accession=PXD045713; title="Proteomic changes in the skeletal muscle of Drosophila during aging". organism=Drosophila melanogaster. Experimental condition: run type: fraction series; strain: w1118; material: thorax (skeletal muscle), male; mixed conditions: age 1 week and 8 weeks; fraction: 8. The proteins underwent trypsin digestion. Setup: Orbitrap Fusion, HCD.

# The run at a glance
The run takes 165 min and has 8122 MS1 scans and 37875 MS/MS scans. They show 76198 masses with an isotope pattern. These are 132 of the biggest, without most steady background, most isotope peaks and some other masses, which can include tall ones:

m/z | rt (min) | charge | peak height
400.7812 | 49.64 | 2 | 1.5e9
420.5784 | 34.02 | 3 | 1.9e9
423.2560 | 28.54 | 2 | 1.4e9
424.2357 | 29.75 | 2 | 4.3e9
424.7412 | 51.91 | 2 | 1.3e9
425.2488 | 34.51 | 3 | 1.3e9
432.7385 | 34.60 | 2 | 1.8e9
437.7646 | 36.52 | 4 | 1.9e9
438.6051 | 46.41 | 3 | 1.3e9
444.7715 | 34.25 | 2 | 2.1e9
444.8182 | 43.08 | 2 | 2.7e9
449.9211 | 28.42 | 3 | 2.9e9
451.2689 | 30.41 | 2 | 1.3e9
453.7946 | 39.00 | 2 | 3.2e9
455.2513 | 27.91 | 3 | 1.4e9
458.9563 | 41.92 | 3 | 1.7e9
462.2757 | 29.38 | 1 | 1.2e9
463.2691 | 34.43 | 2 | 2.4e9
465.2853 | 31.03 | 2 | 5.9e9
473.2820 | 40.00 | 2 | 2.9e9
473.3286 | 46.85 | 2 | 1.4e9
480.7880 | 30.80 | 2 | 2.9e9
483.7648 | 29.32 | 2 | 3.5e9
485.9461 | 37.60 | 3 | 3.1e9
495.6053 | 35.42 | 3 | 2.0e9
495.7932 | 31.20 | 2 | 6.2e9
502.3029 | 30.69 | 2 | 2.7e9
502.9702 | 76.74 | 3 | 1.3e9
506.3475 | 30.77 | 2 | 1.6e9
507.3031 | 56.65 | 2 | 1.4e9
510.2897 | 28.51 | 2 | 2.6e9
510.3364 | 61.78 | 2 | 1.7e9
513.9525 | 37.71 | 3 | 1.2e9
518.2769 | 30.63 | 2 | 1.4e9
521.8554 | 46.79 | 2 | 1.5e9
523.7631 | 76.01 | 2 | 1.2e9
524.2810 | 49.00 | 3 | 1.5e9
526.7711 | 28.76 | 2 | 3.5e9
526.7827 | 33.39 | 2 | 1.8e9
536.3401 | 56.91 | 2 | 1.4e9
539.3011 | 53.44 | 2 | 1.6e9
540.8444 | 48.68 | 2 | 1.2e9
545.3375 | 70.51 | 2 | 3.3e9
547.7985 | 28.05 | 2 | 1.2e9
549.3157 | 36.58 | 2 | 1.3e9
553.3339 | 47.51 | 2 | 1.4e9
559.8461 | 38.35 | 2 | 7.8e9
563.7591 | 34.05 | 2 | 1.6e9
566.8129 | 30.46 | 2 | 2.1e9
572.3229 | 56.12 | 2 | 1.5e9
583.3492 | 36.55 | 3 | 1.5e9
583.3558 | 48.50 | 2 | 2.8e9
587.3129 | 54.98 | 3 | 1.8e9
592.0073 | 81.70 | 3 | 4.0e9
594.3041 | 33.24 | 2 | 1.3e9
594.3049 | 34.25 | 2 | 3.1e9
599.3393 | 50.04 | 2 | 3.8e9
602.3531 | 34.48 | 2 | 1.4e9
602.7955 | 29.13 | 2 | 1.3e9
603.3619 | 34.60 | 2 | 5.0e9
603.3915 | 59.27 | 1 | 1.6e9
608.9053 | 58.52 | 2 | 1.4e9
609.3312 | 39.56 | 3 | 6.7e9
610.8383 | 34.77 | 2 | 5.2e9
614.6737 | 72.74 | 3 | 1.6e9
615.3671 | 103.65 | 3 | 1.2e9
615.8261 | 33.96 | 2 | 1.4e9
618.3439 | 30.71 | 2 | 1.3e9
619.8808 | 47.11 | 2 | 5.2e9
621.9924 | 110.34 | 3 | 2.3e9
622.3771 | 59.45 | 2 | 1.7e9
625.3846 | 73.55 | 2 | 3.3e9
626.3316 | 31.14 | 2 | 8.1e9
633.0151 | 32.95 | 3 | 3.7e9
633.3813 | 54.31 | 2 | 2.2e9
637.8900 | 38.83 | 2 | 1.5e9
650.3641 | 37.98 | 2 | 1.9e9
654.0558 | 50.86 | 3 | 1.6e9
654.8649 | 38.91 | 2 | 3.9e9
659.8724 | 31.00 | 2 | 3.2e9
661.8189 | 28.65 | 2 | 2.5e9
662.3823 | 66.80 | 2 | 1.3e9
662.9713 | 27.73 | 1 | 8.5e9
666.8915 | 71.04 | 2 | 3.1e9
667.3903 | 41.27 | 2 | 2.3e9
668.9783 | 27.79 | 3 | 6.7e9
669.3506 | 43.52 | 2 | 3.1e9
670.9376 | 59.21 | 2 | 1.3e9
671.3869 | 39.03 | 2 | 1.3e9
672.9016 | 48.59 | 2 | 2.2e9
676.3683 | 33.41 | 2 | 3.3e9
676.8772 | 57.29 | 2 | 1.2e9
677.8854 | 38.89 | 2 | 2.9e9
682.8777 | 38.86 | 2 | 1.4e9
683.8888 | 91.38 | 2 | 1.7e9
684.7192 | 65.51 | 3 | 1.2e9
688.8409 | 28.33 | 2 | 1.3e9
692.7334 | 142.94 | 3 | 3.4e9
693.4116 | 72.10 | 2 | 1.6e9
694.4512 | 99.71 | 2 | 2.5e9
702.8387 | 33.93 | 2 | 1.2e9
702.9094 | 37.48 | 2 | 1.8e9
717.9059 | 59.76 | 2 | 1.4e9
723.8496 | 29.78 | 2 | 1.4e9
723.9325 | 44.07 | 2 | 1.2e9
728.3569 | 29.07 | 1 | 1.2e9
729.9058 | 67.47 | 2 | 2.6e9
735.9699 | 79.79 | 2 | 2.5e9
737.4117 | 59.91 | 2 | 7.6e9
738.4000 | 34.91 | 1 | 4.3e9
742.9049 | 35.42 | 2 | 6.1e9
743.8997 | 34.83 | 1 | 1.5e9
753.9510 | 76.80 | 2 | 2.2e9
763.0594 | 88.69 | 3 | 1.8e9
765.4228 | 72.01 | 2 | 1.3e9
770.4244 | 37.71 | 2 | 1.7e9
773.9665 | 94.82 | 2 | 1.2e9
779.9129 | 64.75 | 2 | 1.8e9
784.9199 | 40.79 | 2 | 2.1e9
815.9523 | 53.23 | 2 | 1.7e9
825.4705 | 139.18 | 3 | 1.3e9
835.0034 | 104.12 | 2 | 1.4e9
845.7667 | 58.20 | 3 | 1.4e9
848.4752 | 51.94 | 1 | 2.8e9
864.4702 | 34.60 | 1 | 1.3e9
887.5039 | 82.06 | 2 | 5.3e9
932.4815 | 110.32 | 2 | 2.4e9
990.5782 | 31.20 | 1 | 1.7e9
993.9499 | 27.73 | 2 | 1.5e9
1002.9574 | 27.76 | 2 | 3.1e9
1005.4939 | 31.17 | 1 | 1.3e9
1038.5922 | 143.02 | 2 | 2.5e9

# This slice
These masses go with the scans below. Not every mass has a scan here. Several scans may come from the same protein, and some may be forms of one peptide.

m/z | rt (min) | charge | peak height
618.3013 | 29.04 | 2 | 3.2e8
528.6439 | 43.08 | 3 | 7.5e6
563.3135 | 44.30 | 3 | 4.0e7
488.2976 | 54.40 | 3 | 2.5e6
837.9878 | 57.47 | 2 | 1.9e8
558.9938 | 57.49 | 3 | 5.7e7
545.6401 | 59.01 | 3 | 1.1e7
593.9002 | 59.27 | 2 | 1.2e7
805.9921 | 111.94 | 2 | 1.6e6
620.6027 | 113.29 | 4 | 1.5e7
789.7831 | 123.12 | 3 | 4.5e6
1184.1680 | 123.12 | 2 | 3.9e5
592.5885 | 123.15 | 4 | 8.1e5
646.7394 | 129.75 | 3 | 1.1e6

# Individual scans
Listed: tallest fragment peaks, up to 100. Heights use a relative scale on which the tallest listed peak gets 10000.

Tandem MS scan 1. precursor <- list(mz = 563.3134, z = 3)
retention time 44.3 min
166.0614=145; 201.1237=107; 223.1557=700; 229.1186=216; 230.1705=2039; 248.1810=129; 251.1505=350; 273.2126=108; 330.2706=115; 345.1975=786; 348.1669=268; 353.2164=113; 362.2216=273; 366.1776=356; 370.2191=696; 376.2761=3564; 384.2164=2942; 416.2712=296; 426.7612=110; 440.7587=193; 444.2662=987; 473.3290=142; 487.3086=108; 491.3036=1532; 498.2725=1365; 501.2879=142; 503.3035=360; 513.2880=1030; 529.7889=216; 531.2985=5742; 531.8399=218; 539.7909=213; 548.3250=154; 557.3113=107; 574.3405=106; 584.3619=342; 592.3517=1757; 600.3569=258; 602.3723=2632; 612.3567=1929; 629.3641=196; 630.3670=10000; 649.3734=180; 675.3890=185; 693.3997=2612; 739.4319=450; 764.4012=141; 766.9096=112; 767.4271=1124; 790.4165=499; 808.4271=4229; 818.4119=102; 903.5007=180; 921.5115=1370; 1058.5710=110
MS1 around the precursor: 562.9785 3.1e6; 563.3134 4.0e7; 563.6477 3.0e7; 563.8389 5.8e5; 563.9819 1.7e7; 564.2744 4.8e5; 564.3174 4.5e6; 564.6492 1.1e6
Fragment annotation:
376.2761  y1 +K[TMT6plex]
491.3036  y2 +D
592.3517  y3 +T
693.3997  y4 +T
808.4271  y5 +D
921.5115  y6 +I
1058.5710  y7 +H
529.7889  y7 2+
345.1975  b1 +[TMT6plex]-D
444.2662  b2 +V
531.2985  b3 +S
630.3670  b4 +V
767.4271  b5 +H
384.2164  b5 2+
440.7587  b6 2+ +I
498.2725  b7 2+ +D
574.3405  y3-H2O
675.3890  y4-H2O
790.4165  y5-H2O
903.5007  y6-H2O
513.2880  b3-H2O
612.3567  b4-H2O
539.7909  b8-H2O 2+
416.2712  a2
503.3035  a3
602.3723  a4
739.4319  a5
557.3113  prec-H2O 3+
201.1237  int(ID-CO)
223.1557  int(HI-CO)
229.1186  int(ID)
251.1505  int(HI)
366.1776  int(HID)
230.1705  cleaved tag
Proposed peptides:
1) [TMT6plex]-DVSVHIDTTDK[TMT6plex]	firm, 99%

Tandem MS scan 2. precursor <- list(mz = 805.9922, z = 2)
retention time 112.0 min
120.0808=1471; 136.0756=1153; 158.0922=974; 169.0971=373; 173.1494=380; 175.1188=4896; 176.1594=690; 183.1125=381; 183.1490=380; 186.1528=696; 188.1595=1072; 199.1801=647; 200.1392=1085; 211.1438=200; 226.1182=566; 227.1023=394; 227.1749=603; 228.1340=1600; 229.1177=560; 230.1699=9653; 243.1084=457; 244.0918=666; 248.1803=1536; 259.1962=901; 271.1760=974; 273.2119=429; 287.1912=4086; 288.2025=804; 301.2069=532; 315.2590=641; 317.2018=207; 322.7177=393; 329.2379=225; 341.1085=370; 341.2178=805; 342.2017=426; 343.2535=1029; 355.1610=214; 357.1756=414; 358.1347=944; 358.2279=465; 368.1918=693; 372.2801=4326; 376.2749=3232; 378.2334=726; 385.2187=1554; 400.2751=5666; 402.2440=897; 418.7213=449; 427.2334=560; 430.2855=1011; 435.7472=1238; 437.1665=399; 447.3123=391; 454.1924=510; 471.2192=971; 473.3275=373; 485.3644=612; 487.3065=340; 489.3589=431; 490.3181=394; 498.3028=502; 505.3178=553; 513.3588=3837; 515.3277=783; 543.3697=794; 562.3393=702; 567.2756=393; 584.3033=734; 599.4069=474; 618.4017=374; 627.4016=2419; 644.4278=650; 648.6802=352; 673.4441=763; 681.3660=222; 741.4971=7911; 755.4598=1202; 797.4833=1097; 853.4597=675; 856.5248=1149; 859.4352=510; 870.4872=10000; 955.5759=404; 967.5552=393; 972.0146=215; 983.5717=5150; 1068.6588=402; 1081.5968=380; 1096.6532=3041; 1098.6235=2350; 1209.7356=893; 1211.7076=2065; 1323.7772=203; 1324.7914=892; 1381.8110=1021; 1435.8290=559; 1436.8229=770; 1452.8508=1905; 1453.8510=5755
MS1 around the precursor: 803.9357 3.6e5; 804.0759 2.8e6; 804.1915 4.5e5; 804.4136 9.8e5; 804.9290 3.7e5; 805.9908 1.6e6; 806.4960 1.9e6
Fragment annotation:
175.1188  y1 +R
288.2025  y2 +L
402.2440  y3 +N
515.3277  y4 +I
741.4971  y6 +LL
856.5248  y7 +D
1098.6235  y9 +NQ
1211.7076  y10 +L
1324.7914  y11 +I
287.1912  b1 +[TMT6plex]-G
400.2751  b2 +I
513.3588  b3 +L
627.4016  b4 +N
755.4598  b5 +Q
870.4872  b6 +D
983.5717  b7 +L
1096.6532  b8 +L
1209.7356  b9 +I
1323.7772  b10 +N
158.0922  y1-NH3
271.1760  y2-NH3
385.2187  y3-NH3
498.3028  y4-NH3
967.5552  y8-NH3
1081.5968  y9-NH3
853.4597  b6-NH3
259.1962  a1
372.2801  a2
485.3644  a3
599.4069  a4
955.5759  a7
1068.6588  a8
797.4833  prec-NH3 2+
199.1801  int(IL-CO)
200.1392  int(LN-CO)
227.1749  int(IL)
228.1340  int(LN)
229.1177  int(DL)
243.1084  int(NQ)
244.0918  int(QD)
341.2178  int(ILN)
342.2017  int(DLL)
357.1756  int(QDL)
358.1347  int(NQD)
471.2192  int(LNQD)
230.1699  cleaved tag
Proposed peptides:
1) [TMT6plex]-GILNQDLLINLR	tentative, 50%
2) [TMT6plex]-GILNQDILINLR	tentative, 50%

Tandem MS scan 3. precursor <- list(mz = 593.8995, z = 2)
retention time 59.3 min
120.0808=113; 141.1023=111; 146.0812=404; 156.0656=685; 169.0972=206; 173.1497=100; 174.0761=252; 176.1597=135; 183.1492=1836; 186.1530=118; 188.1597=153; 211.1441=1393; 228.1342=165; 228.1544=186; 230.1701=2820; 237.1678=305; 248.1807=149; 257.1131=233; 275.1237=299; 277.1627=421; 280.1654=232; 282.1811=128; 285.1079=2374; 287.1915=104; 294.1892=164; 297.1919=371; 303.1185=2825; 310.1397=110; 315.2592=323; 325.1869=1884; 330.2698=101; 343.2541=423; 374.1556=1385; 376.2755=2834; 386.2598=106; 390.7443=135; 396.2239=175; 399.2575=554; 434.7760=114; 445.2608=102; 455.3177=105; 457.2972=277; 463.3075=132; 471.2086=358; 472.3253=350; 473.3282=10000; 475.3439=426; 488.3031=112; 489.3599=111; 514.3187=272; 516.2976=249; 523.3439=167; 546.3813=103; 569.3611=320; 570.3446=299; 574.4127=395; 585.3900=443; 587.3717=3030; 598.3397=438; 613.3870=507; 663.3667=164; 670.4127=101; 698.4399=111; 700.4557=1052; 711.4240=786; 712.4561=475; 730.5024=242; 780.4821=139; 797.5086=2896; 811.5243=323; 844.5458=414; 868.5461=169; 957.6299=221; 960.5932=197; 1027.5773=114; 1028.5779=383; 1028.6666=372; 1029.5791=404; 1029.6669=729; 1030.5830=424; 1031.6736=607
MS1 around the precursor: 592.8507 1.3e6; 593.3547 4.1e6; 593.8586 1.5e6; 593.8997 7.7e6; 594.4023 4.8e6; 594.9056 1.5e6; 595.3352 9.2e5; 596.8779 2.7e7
Fragment annotation:
376.2755  y1 +K[TMT6plex]
475.3439  y2 +V
574.4127  y3 +V
730.5024  y5 +GV
844.5458  y6 +N
343.2541  b1 +[TMT6plex]-L
457.2972  b2 +N
514.3187  b3 +G
613.3870  b4 +V
712.4561  b5 +V
811.5243  b6 +V
315.2592  a1
585.3900  prec-NH3 2+
230.1701  cleaved tag
Proposed peptides:
1) [TMT6plex]-LNGVVVK[TMT6plex]	good, 90%

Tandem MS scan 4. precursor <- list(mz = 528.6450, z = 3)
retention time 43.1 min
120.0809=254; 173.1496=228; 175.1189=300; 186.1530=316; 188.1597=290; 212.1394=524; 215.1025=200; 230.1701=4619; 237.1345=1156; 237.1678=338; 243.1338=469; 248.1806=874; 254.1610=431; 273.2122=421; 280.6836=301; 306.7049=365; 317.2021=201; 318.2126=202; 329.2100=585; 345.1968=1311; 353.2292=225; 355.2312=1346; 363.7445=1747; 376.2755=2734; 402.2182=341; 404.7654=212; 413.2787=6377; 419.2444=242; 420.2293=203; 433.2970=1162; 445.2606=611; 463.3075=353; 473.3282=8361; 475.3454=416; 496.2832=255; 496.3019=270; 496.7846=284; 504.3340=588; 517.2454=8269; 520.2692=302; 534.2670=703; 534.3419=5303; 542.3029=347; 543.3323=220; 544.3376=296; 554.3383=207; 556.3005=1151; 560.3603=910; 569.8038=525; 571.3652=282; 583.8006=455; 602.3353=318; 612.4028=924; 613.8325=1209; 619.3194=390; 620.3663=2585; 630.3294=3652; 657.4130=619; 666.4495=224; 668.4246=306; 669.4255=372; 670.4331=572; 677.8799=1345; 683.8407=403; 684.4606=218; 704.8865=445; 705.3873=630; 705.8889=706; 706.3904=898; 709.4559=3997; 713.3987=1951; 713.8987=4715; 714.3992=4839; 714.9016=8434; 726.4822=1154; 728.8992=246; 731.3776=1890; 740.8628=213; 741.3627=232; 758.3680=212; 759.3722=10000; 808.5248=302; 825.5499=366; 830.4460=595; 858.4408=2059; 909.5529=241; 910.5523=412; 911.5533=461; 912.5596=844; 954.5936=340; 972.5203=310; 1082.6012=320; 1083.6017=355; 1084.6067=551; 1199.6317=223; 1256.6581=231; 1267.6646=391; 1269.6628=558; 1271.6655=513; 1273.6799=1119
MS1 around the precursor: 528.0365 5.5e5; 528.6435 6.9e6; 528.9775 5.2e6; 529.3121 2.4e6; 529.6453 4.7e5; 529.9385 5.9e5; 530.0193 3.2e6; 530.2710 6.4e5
Fragment annotation:
376.2755  y1 +K[TMT6plex]
473.3282  y2 +P
237.1678  y2 2+
726.4822  y4 +PR
363.7445  y4 2+
825.5499  y5 +V
413.2787  y5 2+
954.5936  y6 +E
534.3419  y7 2+ +L
620.3663  y9 2+ +GD
345.1968  b1 +[TMT6plex]-D
402.2182  b2 +G
517.2454  b3 +D
630.3294  b4 +L
759.3722  b5 +E
858.4408  b6 +V
556.3005  b8 2+ +PR
612.4028  y3-NH3
306.7049  y3-NH3 2+
709.4559  y4-NH3
355.2312  y4-NH3 2+
808.5248  y5-NH3
404.7654  y5-NH3 2+
741.3627  b5-H2O
317.2021  a1
602.3353  a4
731.3776  a5
830.4460  a6
243.1338  int(LE)
254.1610  int(PR)
353.2292  int(VPR)
230.1701  cleaved tag
Proposed peptides:
1) [TMT6plex]-DGDLEVPRPK[TMT6plex]	firm, 99%

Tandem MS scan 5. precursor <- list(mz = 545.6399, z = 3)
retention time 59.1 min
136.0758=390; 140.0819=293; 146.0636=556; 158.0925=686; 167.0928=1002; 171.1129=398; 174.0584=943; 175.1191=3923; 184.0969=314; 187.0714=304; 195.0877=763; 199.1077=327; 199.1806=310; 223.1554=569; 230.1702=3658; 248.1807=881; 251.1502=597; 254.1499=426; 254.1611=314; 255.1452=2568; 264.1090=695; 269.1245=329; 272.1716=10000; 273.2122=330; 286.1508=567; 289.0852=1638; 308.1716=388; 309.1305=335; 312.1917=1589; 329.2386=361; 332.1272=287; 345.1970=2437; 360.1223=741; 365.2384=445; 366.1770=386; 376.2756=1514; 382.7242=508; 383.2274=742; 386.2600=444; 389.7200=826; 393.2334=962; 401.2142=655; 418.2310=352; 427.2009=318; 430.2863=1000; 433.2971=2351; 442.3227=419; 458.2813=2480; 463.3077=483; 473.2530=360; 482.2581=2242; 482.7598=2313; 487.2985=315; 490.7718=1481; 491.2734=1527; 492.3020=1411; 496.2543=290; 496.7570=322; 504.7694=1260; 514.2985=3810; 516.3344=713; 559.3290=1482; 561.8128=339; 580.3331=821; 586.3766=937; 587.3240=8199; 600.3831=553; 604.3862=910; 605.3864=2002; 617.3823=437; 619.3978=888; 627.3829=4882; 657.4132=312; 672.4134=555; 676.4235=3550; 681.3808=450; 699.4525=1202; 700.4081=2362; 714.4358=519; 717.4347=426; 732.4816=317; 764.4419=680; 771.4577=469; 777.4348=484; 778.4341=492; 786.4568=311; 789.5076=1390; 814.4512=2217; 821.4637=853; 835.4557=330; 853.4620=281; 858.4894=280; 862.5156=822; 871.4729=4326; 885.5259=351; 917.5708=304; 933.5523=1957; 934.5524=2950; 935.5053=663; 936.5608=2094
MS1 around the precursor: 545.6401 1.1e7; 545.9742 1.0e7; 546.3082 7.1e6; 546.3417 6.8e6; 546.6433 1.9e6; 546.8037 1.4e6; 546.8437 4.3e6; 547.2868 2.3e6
Fragment annotation:
175.1191  y1 +R
272.1716  y2 +P
401.2142  y3 +E
514.2985  y4 +I
627.3829  y5 +L
764.4419  y6 +H
382.7242  y6 2+
821.4637  y7 +G
935.5053  y8 +N
345.1970  b1 +[TMT6plex]-D
458.2813  b2 +I
587.3240  b3 +E
700.4081  b4 +I
814.4512  b5 +N
871.4729  b6 +G
504.7694  b7 2+ +H
158.0925  y1-NH3
254.1611  y2-H2O
255.1452  y2-NH3
853.4620  b6-H2O
496.2543  b7-NH3 2+
430.2863  a2
559.3290  a3
672.4134  a4
786.4568  a5
167.0928  int(GH-CO)
195.0877  int(GH)
223.1554  int(HL-CO)
251.1502  int(HL)
308.1716  int(GHL)
309.1305  int(NGH)
230.1702  cleaved tag
496.7570  b7-NH3 2+ iso1
Proposed peptides:
1) [TMT6plex]-DIEINGHLIEPR	firm, 99%
Probably mixed in: [TMT6plex]-YVIALQR, charge 2, m/z 546.34; its peaks: y4 487.2985, b2 492.3020, y5 600.3831, b3 605.3864, b4 676.4235, y6 699.4525, b5 789.5076, b6 917.5708

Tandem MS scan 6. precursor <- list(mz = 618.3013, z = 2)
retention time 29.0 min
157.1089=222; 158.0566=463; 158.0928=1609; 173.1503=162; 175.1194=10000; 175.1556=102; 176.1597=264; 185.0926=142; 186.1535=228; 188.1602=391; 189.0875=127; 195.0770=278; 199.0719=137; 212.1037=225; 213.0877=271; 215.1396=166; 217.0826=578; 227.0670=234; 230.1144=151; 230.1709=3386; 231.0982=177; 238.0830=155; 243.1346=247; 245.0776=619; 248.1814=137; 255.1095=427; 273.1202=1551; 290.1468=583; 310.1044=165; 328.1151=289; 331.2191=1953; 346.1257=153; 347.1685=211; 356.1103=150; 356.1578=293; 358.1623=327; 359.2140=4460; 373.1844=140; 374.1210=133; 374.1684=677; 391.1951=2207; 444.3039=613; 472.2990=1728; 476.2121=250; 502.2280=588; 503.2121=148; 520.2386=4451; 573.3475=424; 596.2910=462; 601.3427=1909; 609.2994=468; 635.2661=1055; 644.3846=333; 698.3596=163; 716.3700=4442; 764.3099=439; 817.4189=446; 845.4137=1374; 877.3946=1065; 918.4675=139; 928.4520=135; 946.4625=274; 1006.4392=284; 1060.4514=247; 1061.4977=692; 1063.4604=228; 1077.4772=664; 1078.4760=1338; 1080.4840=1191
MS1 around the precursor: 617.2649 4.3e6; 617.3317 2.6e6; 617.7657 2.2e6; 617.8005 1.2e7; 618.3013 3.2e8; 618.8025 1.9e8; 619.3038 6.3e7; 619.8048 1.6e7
Fragment annotation:
175.1194  y1 +R
290.1468  y2 +D
391.1951  y3 +T
520.2386  y4 +E
635.2661  y5 +D
764.3099  y6 +E
877.3946  y7 +I
359.2140  b1 +[TMT6plex]-E
472.2990  b2 +I
601.3427  b3 +E
716.3700  b4 +D
845.4137  b5 +E
946.4625  b6 +T
1061.4977  b7 +D
157.1089  y1-H2O
158.0928  y1-NH3
273.1202  y2-NH3
373.1844  y3-H2O
374.1684  y3-NH3
502.2280  y4-H2O
503.2121  y4-NH3
698.3596  b4-H2O
928.4520  b6-H2O
331.2191  a1
444.3039  a2
573.3475  a3
817.4189  a5
918.4675  a6
609.2994  prec-H2O 2+
189.0875  int(TD-CO)
199.0719  int(TD-H2O)
213.0877  int(ET-H2O)
215.1396  int(IE-CO)
217.0826  int(TD)
227.0670  int(ED-H2O)
231.0982  int(ET)
243.1346  int(IE)
245.0776  int(ED)
328.1151  int(DET-H2O)
346.1257  int(DET)
356.1103  int(EDE-H2O)
358.1623  int(IED)
374.1210  int(EDE)
230.1709  cleaved tag
Proposed peptides:
1) [TMT6plex]-EIEDETDR	firm, 99%

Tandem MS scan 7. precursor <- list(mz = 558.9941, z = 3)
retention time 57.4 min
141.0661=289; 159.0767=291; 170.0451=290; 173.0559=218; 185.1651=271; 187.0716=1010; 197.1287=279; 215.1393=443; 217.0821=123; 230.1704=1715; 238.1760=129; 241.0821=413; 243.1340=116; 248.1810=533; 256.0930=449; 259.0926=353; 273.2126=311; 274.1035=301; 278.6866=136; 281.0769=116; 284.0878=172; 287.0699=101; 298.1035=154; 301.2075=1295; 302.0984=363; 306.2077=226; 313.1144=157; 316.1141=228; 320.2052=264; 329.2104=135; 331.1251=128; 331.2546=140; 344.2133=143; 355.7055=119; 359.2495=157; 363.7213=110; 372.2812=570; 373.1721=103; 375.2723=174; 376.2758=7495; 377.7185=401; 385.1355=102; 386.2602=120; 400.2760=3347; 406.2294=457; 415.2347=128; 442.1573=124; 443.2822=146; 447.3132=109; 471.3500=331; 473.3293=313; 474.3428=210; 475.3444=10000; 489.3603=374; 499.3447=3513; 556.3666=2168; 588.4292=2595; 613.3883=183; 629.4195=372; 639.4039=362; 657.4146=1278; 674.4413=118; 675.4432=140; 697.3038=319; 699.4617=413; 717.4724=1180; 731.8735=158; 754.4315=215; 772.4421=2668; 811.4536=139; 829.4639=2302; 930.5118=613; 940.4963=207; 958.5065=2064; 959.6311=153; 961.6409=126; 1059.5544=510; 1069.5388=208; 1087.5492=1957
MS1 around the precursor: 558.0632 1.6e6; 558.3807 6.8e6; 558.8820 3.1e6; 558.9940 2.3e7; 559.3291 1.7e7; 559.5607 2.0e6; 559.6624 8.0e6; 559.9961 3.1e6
Fragment annotation:
376.2758  y1 +K[TMT6plex]
475.3444  y2 +V
238.1760  y2 2+
588.4292  y3 +I
717.4724  y4 +E
301.2075  b1 +[TMT6plex]-A
400.2760  b2 +V
499.3447  b3 +V
556.3666  b4 +G
657.4146  b5 +T
772.4421  b6 +D
829.4639  b7 +G
958.5065  b8 +E
1087.5492  b9 +E
359.2495  y1-NH3
699.4617  y4-H2O
639.4039  b5-H2O
754.4315  b6-H2O
811.4536  b7-H2O
940.4963  b8-H2O
1069.5388  b9-H2O
273.2126  a1
372.2812  a2
471.3500  a3
629.4195  a5
930.5118  a8
1059.5544  a9
141.0661  int(GT-H2O)
159.0767  int(GT)
173.0559  int(DG)
187.0716  int(GE)
215.1393  int(EI-CO)
217.0821  int(TD)
241.0821  int(EE-H2O)
243.1340  int(EI)
256.0930  int(GTD-H2O)
259.0926  int(EE)
274.1035  int(GTD)
284.0878  int(DGE-H2O)
298.1035  int(GEE-H2O)
302.0984  int(DGE)
316.1141  int(GEE)
331.1251  int(GTDG)
373.1721  int(VGTD)
230.1704  cleaved tag
Proposed peptides:
1) [TMT6plex]-AVVGTDGEEIVK[TMT6plex]	firm, 99%

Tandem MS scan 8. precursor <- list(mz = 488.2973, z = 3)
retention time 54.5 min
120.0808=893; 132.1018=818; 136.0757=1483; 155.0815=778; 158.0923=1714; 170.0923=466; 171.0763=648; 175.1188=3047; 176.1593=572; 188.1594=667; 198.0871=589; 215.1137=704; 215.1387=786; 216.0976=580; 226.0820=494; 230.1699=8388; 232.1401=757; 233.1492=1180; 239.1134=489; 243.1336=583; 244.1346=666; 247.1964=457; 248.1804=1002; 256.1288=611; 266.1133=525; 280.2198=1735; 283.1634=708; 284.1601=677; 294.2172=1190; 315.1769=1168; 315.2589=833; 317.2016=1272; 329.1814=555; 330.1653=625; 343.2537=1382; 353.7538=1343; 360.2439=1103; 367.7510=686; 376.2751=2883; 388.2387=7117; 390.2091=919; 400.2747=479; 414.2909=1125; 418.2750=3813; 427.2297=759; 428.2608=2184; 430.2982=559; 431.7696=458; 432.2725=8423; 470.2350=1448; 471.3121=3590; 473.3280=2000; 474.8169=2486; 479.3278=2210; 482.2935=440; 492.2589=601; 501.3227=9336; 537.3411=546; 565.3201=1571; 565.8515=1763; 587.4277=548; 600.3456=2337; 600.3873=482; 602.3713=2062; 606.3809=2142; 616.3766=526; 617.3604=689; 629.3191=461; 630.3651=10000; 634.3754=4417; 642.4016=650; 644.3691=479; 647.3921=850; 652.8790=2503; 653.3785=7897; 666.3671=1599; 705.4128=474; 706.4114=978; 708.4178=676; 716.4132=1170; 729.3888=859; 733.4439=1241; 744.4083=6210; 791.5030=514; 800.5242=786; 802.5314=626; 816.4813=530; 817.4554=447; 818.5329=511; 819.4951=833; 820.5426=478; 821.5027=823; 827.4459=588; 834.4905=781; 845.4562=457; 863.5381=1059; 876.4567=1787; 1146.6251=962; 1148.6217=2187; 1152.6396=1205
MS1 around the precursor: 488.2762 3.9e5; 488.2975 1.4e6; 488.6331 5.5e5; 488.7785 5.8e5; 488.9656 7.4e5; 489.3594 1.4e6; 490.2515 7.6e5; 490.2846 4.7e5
Fragment annotation:
175.1188  y1 +R
232.1401  y2 +G
390.2091  y4 +GT
244.1346  y5 2+ +P
600.3456  y6 +L
729.3888  y7 +E
876.4567  y8 +F
587.4277  b1 +[TMT6plex]-K[TMT6plex]
294.2172  b1 2+
367.7510  b2 2+ +F
863.5381  b3 +E
432.2725  b3 2+
537.3411  b5 2+ +LP
565.8515  b6 2+ +G
616.3766  b7 2+ +T
158.0923  y1-NH3
215.1137  y2-NH3
315.1769  y3-H2O
470.2350  y5-NH3
482.2935  prec-H2O 3+
120.0808  Imm-F
230.1699  cleaved tag
Proposed peptides:
1) [TMT6plex]-K[TMT6plex]FELPGTGR	firm, 99%

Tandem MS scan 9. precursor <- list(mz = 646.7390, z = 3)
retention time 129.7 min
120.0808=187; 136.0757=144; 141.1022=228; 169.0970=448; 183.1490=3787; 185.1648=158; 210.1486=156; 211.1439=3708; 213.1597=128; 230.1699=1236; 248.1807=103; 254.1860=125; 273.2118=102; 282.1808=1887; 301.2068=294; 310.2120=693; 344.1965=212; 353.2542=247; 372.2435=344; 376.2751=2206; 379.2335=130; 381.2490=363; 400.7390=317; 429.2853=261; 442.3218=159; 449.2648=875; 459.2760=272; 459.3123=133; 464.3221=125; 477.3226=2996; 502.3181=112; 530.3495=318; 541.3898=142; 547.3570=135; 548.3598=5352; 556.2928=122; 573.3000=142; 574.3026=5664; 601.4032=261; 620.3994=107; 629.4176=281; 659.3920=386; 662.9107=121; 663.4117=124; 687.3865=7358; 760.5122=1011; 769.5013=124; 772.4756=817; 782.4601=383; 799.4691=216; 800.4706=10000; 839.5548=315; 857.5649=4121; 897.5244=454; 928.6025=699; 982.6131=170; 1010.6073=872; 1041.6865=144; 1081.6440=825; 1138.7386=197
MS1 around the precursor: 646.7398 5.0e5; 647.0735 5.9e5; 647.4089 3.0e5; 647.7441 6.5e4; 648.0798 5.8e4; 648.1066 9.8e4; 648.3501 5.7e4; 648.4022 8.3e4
Fragment annotation:
376.2751  y1 +K[TMT6plex]
477.3226  y2 +T
548.3598  y3 +A
760.5122  y5 +LV
857.5649  y6 +P
429.2853  y6 2+
928.6025  y7 +A
1041.6865  y8 +I
1138.7386  y9 +P
301.2068  b1 +[TMT6plex]-A
372.2435  b2 +A
459.2760  b3 +S
574.3026  b4 +D
687.3865  b5 +L
800.4706  b6 +L
897.5244  b7 +P
1010.6073  b8 +I
1081.6440  b9 +A
459.3123  y2-H2O
530.3495  y3-H2O
629.4176  y4-H2O
839.5548  y6-H2O
556.2928  b4-H2O
782.4601  b6-H2O
273.2118  a1
659.3920  a5
772.4756  a6
982.6131  a8
141.1022  int(AP-CO)
169.0970  int(AP)
183.1490  int(LP-CO)
185.1648  int(LV-CO)
211.1439  int(LP)
213.1597  int(LV)
282.1808  int(PIA)
310.2120  int(PLV)
379.2335  int(PIAP)
381.2490  int(APLV)
230.1699  cleaved tag
Proposed peptides:
1) [TMT6plex]-AASDLLPIAPLVATK[TMT6plex]	firm, 99%

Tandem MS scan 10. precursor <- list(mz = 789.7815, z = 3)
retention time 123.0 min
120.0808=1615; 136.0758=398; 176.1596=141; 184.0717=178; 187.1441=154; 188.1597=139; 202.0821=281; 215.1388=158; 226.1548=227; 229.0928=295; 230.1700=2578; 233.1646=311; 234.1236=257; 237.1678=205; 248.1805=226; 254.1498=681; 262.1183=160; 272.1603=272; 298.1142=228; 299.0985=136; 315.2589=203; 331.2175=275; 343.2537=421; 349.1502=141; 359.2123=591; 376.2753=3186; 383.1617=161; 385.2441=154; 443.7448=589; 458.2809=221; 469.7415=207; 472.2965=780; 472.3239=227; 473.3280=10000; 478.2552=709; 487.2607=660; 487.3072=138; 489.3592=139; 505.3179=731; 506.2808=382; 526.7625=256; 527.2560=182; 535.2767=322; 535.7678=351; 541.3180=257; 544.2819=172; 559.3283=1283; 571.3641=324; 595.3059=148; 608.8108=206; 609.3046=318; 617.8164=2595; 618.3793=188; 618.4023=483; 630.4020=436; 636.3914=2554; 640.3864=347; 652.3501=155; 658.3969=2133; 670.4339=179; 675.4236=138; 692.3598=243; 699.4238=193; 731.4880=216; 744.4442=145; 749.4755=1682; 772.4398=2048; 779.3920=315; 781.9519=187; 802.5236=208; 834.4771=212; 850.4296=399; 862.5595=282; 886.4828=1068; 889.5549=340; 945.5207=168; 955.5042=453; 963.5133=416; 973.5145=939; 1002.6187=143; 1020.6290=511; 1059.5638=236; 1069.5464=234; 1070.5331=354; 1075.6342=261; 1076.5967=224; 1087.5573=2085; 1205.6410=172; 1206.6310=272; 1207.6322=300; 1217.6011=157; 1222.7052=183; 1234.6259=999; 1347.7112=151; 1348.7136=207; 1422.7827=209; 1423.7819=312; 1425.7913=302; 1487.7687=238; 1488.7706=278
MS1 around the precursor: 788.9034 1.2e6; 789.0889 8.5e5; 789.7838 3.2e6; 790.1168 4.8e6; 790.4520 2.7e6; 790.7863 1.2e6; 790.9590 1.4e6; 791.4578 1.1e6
Fragment annotation:
376.2753  y1 +K[TMT6plex]
473.3280  y2 +P
237.1678  y2 2+
636.3914  y3 +Y
749.4755  y4 +L
862.5595  y5 +I
1020.6290  y7 +GT
343.2537  b1 +[TMT6plex]-L
472.2965  b2 +E
559.3283  b3 +S
658.3969  b4 +V
772.4398  b5 +N
886.4828  b6 +N
973.5145  b7 +S
1087.5573  b8 +N
1234.6259  b9 +F
1347.7112  b10 +I
618.3793  y3-H2O
1002.6187  y7-H2O
541.3180  b3-H2O
640.3864  b4-H2O
955.5042  b7-H2O
1069.5464  b8-H2O
1070.5331  b8-NH3
1217.6011  b9-NH3
1487.7687  b12-H2O
315.2589  a1
630.4020  a4
744.4442  a5
945.5207  a7
1059.5638  a8
1206.6310  a9
184.0717  int(NS-H2O)
187.1441  int(TI-CO)
202.0821  int(NS)
215.1388  int(TI)
229.0928  int(NN)
234.1236  int(NF-CO)
254.1498  int(IGT-H2O)
262.1183  int(NF)
272.1603  int(IGT)
349.1502  int(SNF)
385.2441  int(IGTI)
120.0808  Imm-F
136.0758  Imm-Y
230.1700  cleaved tag
1207.6322  a9 iso1
1348.7136  b10 iso1
1488.7706  b12-H2O iso1
Proposed peptides:
1) [TMT6plex]-LESVNNSNFIGTILYPK[TMT6plex]	firm, 99%

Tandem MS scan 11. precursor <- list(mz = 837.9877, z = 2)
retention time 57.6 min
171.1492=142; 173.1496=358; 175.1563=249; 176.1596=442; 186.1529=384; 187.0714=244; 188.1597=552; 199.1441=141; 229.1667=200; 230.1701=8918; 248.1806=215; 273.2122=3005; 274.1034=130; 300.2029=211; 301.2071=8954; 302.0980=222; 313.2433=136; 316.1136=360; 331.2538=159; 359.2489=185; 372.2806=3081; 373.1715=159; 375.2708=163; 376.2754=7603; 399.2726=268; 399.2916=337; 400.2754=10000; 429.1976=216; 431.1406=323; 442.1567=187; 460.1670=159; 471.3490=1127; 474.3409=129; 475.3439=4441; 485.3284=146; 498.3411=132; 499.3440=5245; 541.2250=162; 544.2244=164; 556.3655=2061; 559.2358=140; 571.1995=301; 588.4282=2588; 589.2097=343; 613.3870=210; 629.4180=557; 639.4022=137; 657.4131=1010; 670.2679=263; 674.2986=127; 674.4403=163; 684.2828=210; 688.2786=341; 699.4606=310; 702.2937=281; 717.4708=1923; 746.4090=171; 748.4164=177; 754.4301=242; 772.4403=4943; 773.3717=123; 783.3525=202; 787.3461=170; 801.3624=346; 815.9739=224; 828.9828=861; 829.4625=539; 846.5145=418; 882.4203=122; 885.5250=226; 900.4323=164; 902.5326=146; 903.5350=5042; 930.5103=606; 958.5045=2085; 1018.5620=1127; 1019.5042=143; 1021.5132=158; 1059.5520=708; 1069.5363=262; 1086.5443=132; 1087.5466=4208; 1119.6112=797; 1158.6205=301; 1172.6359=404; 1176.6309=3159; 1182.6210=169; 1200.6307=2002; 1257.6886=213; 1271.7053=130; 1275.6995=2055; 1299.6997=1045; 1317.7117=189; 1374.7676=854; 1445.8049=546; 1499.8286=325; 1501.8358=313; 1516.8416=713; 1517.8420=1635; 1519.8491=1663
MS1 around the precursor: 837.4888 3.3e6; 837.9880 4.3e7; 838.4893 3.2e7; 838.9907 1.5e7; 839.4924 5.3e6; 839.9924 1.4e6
The same neutral mass as scan 7, at another charge and at about the same time. The peaks in common include scan 7's b6, b7, b8, b9, y1, y2, y3 and y4.
Fragment annotation:
376.2754  y1 +K[TMT6plex]
475.3439  y2 +V
588.4282  y3 +I
717.4708  y4 +E
846.5145  y5 +E
903.5350  y6 +G
1018.5620  y7 +D
1119.6112  y8 +T
1176.6309  y9 +G
1275.6995  y10 +V
1374.7676  y11 +V
301.2071  b1 +[TMT6plex]-A
400.2754  b2 +V
499.3440  b3 +V
556.3655  b4 +G
657.4131  b5 +T
772.4403  b6 +D
829.4625  b7 +G
958.5045  b8 +E
1087.5466  b9 +E
1200.6307  b10 +I
1299.6997  b11 +V
359.2489  y1-NH3
699.4606  y4-H2O
885.5250  y6-H2O
1158.6205  y9-H2O
1257.6886  y10-H2O
639.4022  b5-H2O
754.4301  b6-H2O
1069.5363  b9-H2O
1182.6210  b10-H2O
273.2122  a1
372.2806  a2
471.3490  a3
629.4180  a5
930.5103  a8
1059.5520  a9
1172.6359  a10
1271.7053  a11
828.9828  prec-H2O 2+
171.1492  int(VV-CO)
187.0714  int(GE)
199.1441  int(VV)
274.1034  int(GTD)
302.0980  int(DGE)
316.1136  int(GEE)
373.1715  int(VGTD)
429.1976  int(GEEI)
431.1406  int(DGEE)
230.1701  cleaved tag
Proposed peptides:
1) [TMT6plex]-AVVGTDGEEIVK[TMT6plex]	firm, 99%

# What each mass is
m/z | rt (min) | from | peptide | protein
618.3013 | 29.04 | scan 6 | [TMT6plex]-EIEDETDR | shi
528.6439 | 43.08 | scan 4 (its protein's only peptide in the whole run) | [TMT6plex]-DGDLEVPRPK[TMT6plex] | IP09210p (Q9VP86) (rests on one peptide)
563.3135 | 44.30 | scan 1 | [TMT6plex]-DVSVHIDTTDK[TMT6plex] | Tudor-SN
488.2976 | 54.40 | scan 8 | [TMT6plex]-K[TMT6plex]FELPGTGR | axo
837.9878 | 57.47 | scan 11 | [TMT6plex]-AVVGTDGEEIVK[TMT6plex] | Tudor-SN
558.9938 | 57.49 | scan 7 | [TMT6plex]-AVVGTDGEEIVK[TMT6plex] | Tudor-SN
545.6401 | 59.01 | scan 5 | [TMT6plex]-DIEINGHLIEPR | axo
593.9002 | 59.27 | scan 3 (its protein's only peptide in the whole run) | [TMT6plex]-LNGVVVK[TMT6plex] | RE68879p (Q9W5Q1) (rests on one peptide)
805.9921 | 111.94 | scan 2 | [TMT6plex]-GILNQDLLINLR (I or L uncertain) | axo
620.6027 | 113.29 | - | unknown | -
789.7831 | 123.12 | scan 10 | [TMT6plex]-LESVNNSNFIGTILYPK[TMT6plex] | Tudor-SN
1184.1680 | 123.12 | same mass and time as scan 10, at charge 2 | [TMT6plex]-LESVNNSNFIGTILYPK[TMT6plex] | Tudor-SN
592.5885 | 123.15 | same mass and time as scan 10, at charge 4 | [TMT6plex]-LESVNNSNFIGTILYPK[TMT6plex] | Tudor-SN
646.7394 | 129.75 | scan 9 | [TMT6plex]-AASDLLPIAPLVATK[TMT6plex] | axo

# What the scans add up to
- Scans 1, 7, 10 and 11: 3 peptides of Staphylococcal nuclease domain-containing protein 1 (Tudor-SN, Q9W0S7). These scans cover residues 270-286, 386-397 and 605-615 of its 926 residues.
- Scans 2, 5, 8 and 9: 4 peptides of Axotactin (axo, M9PE65). These scans cover residues 416-430, 811-822, 1341-1352 and 1581-1589 of its 2179 residues.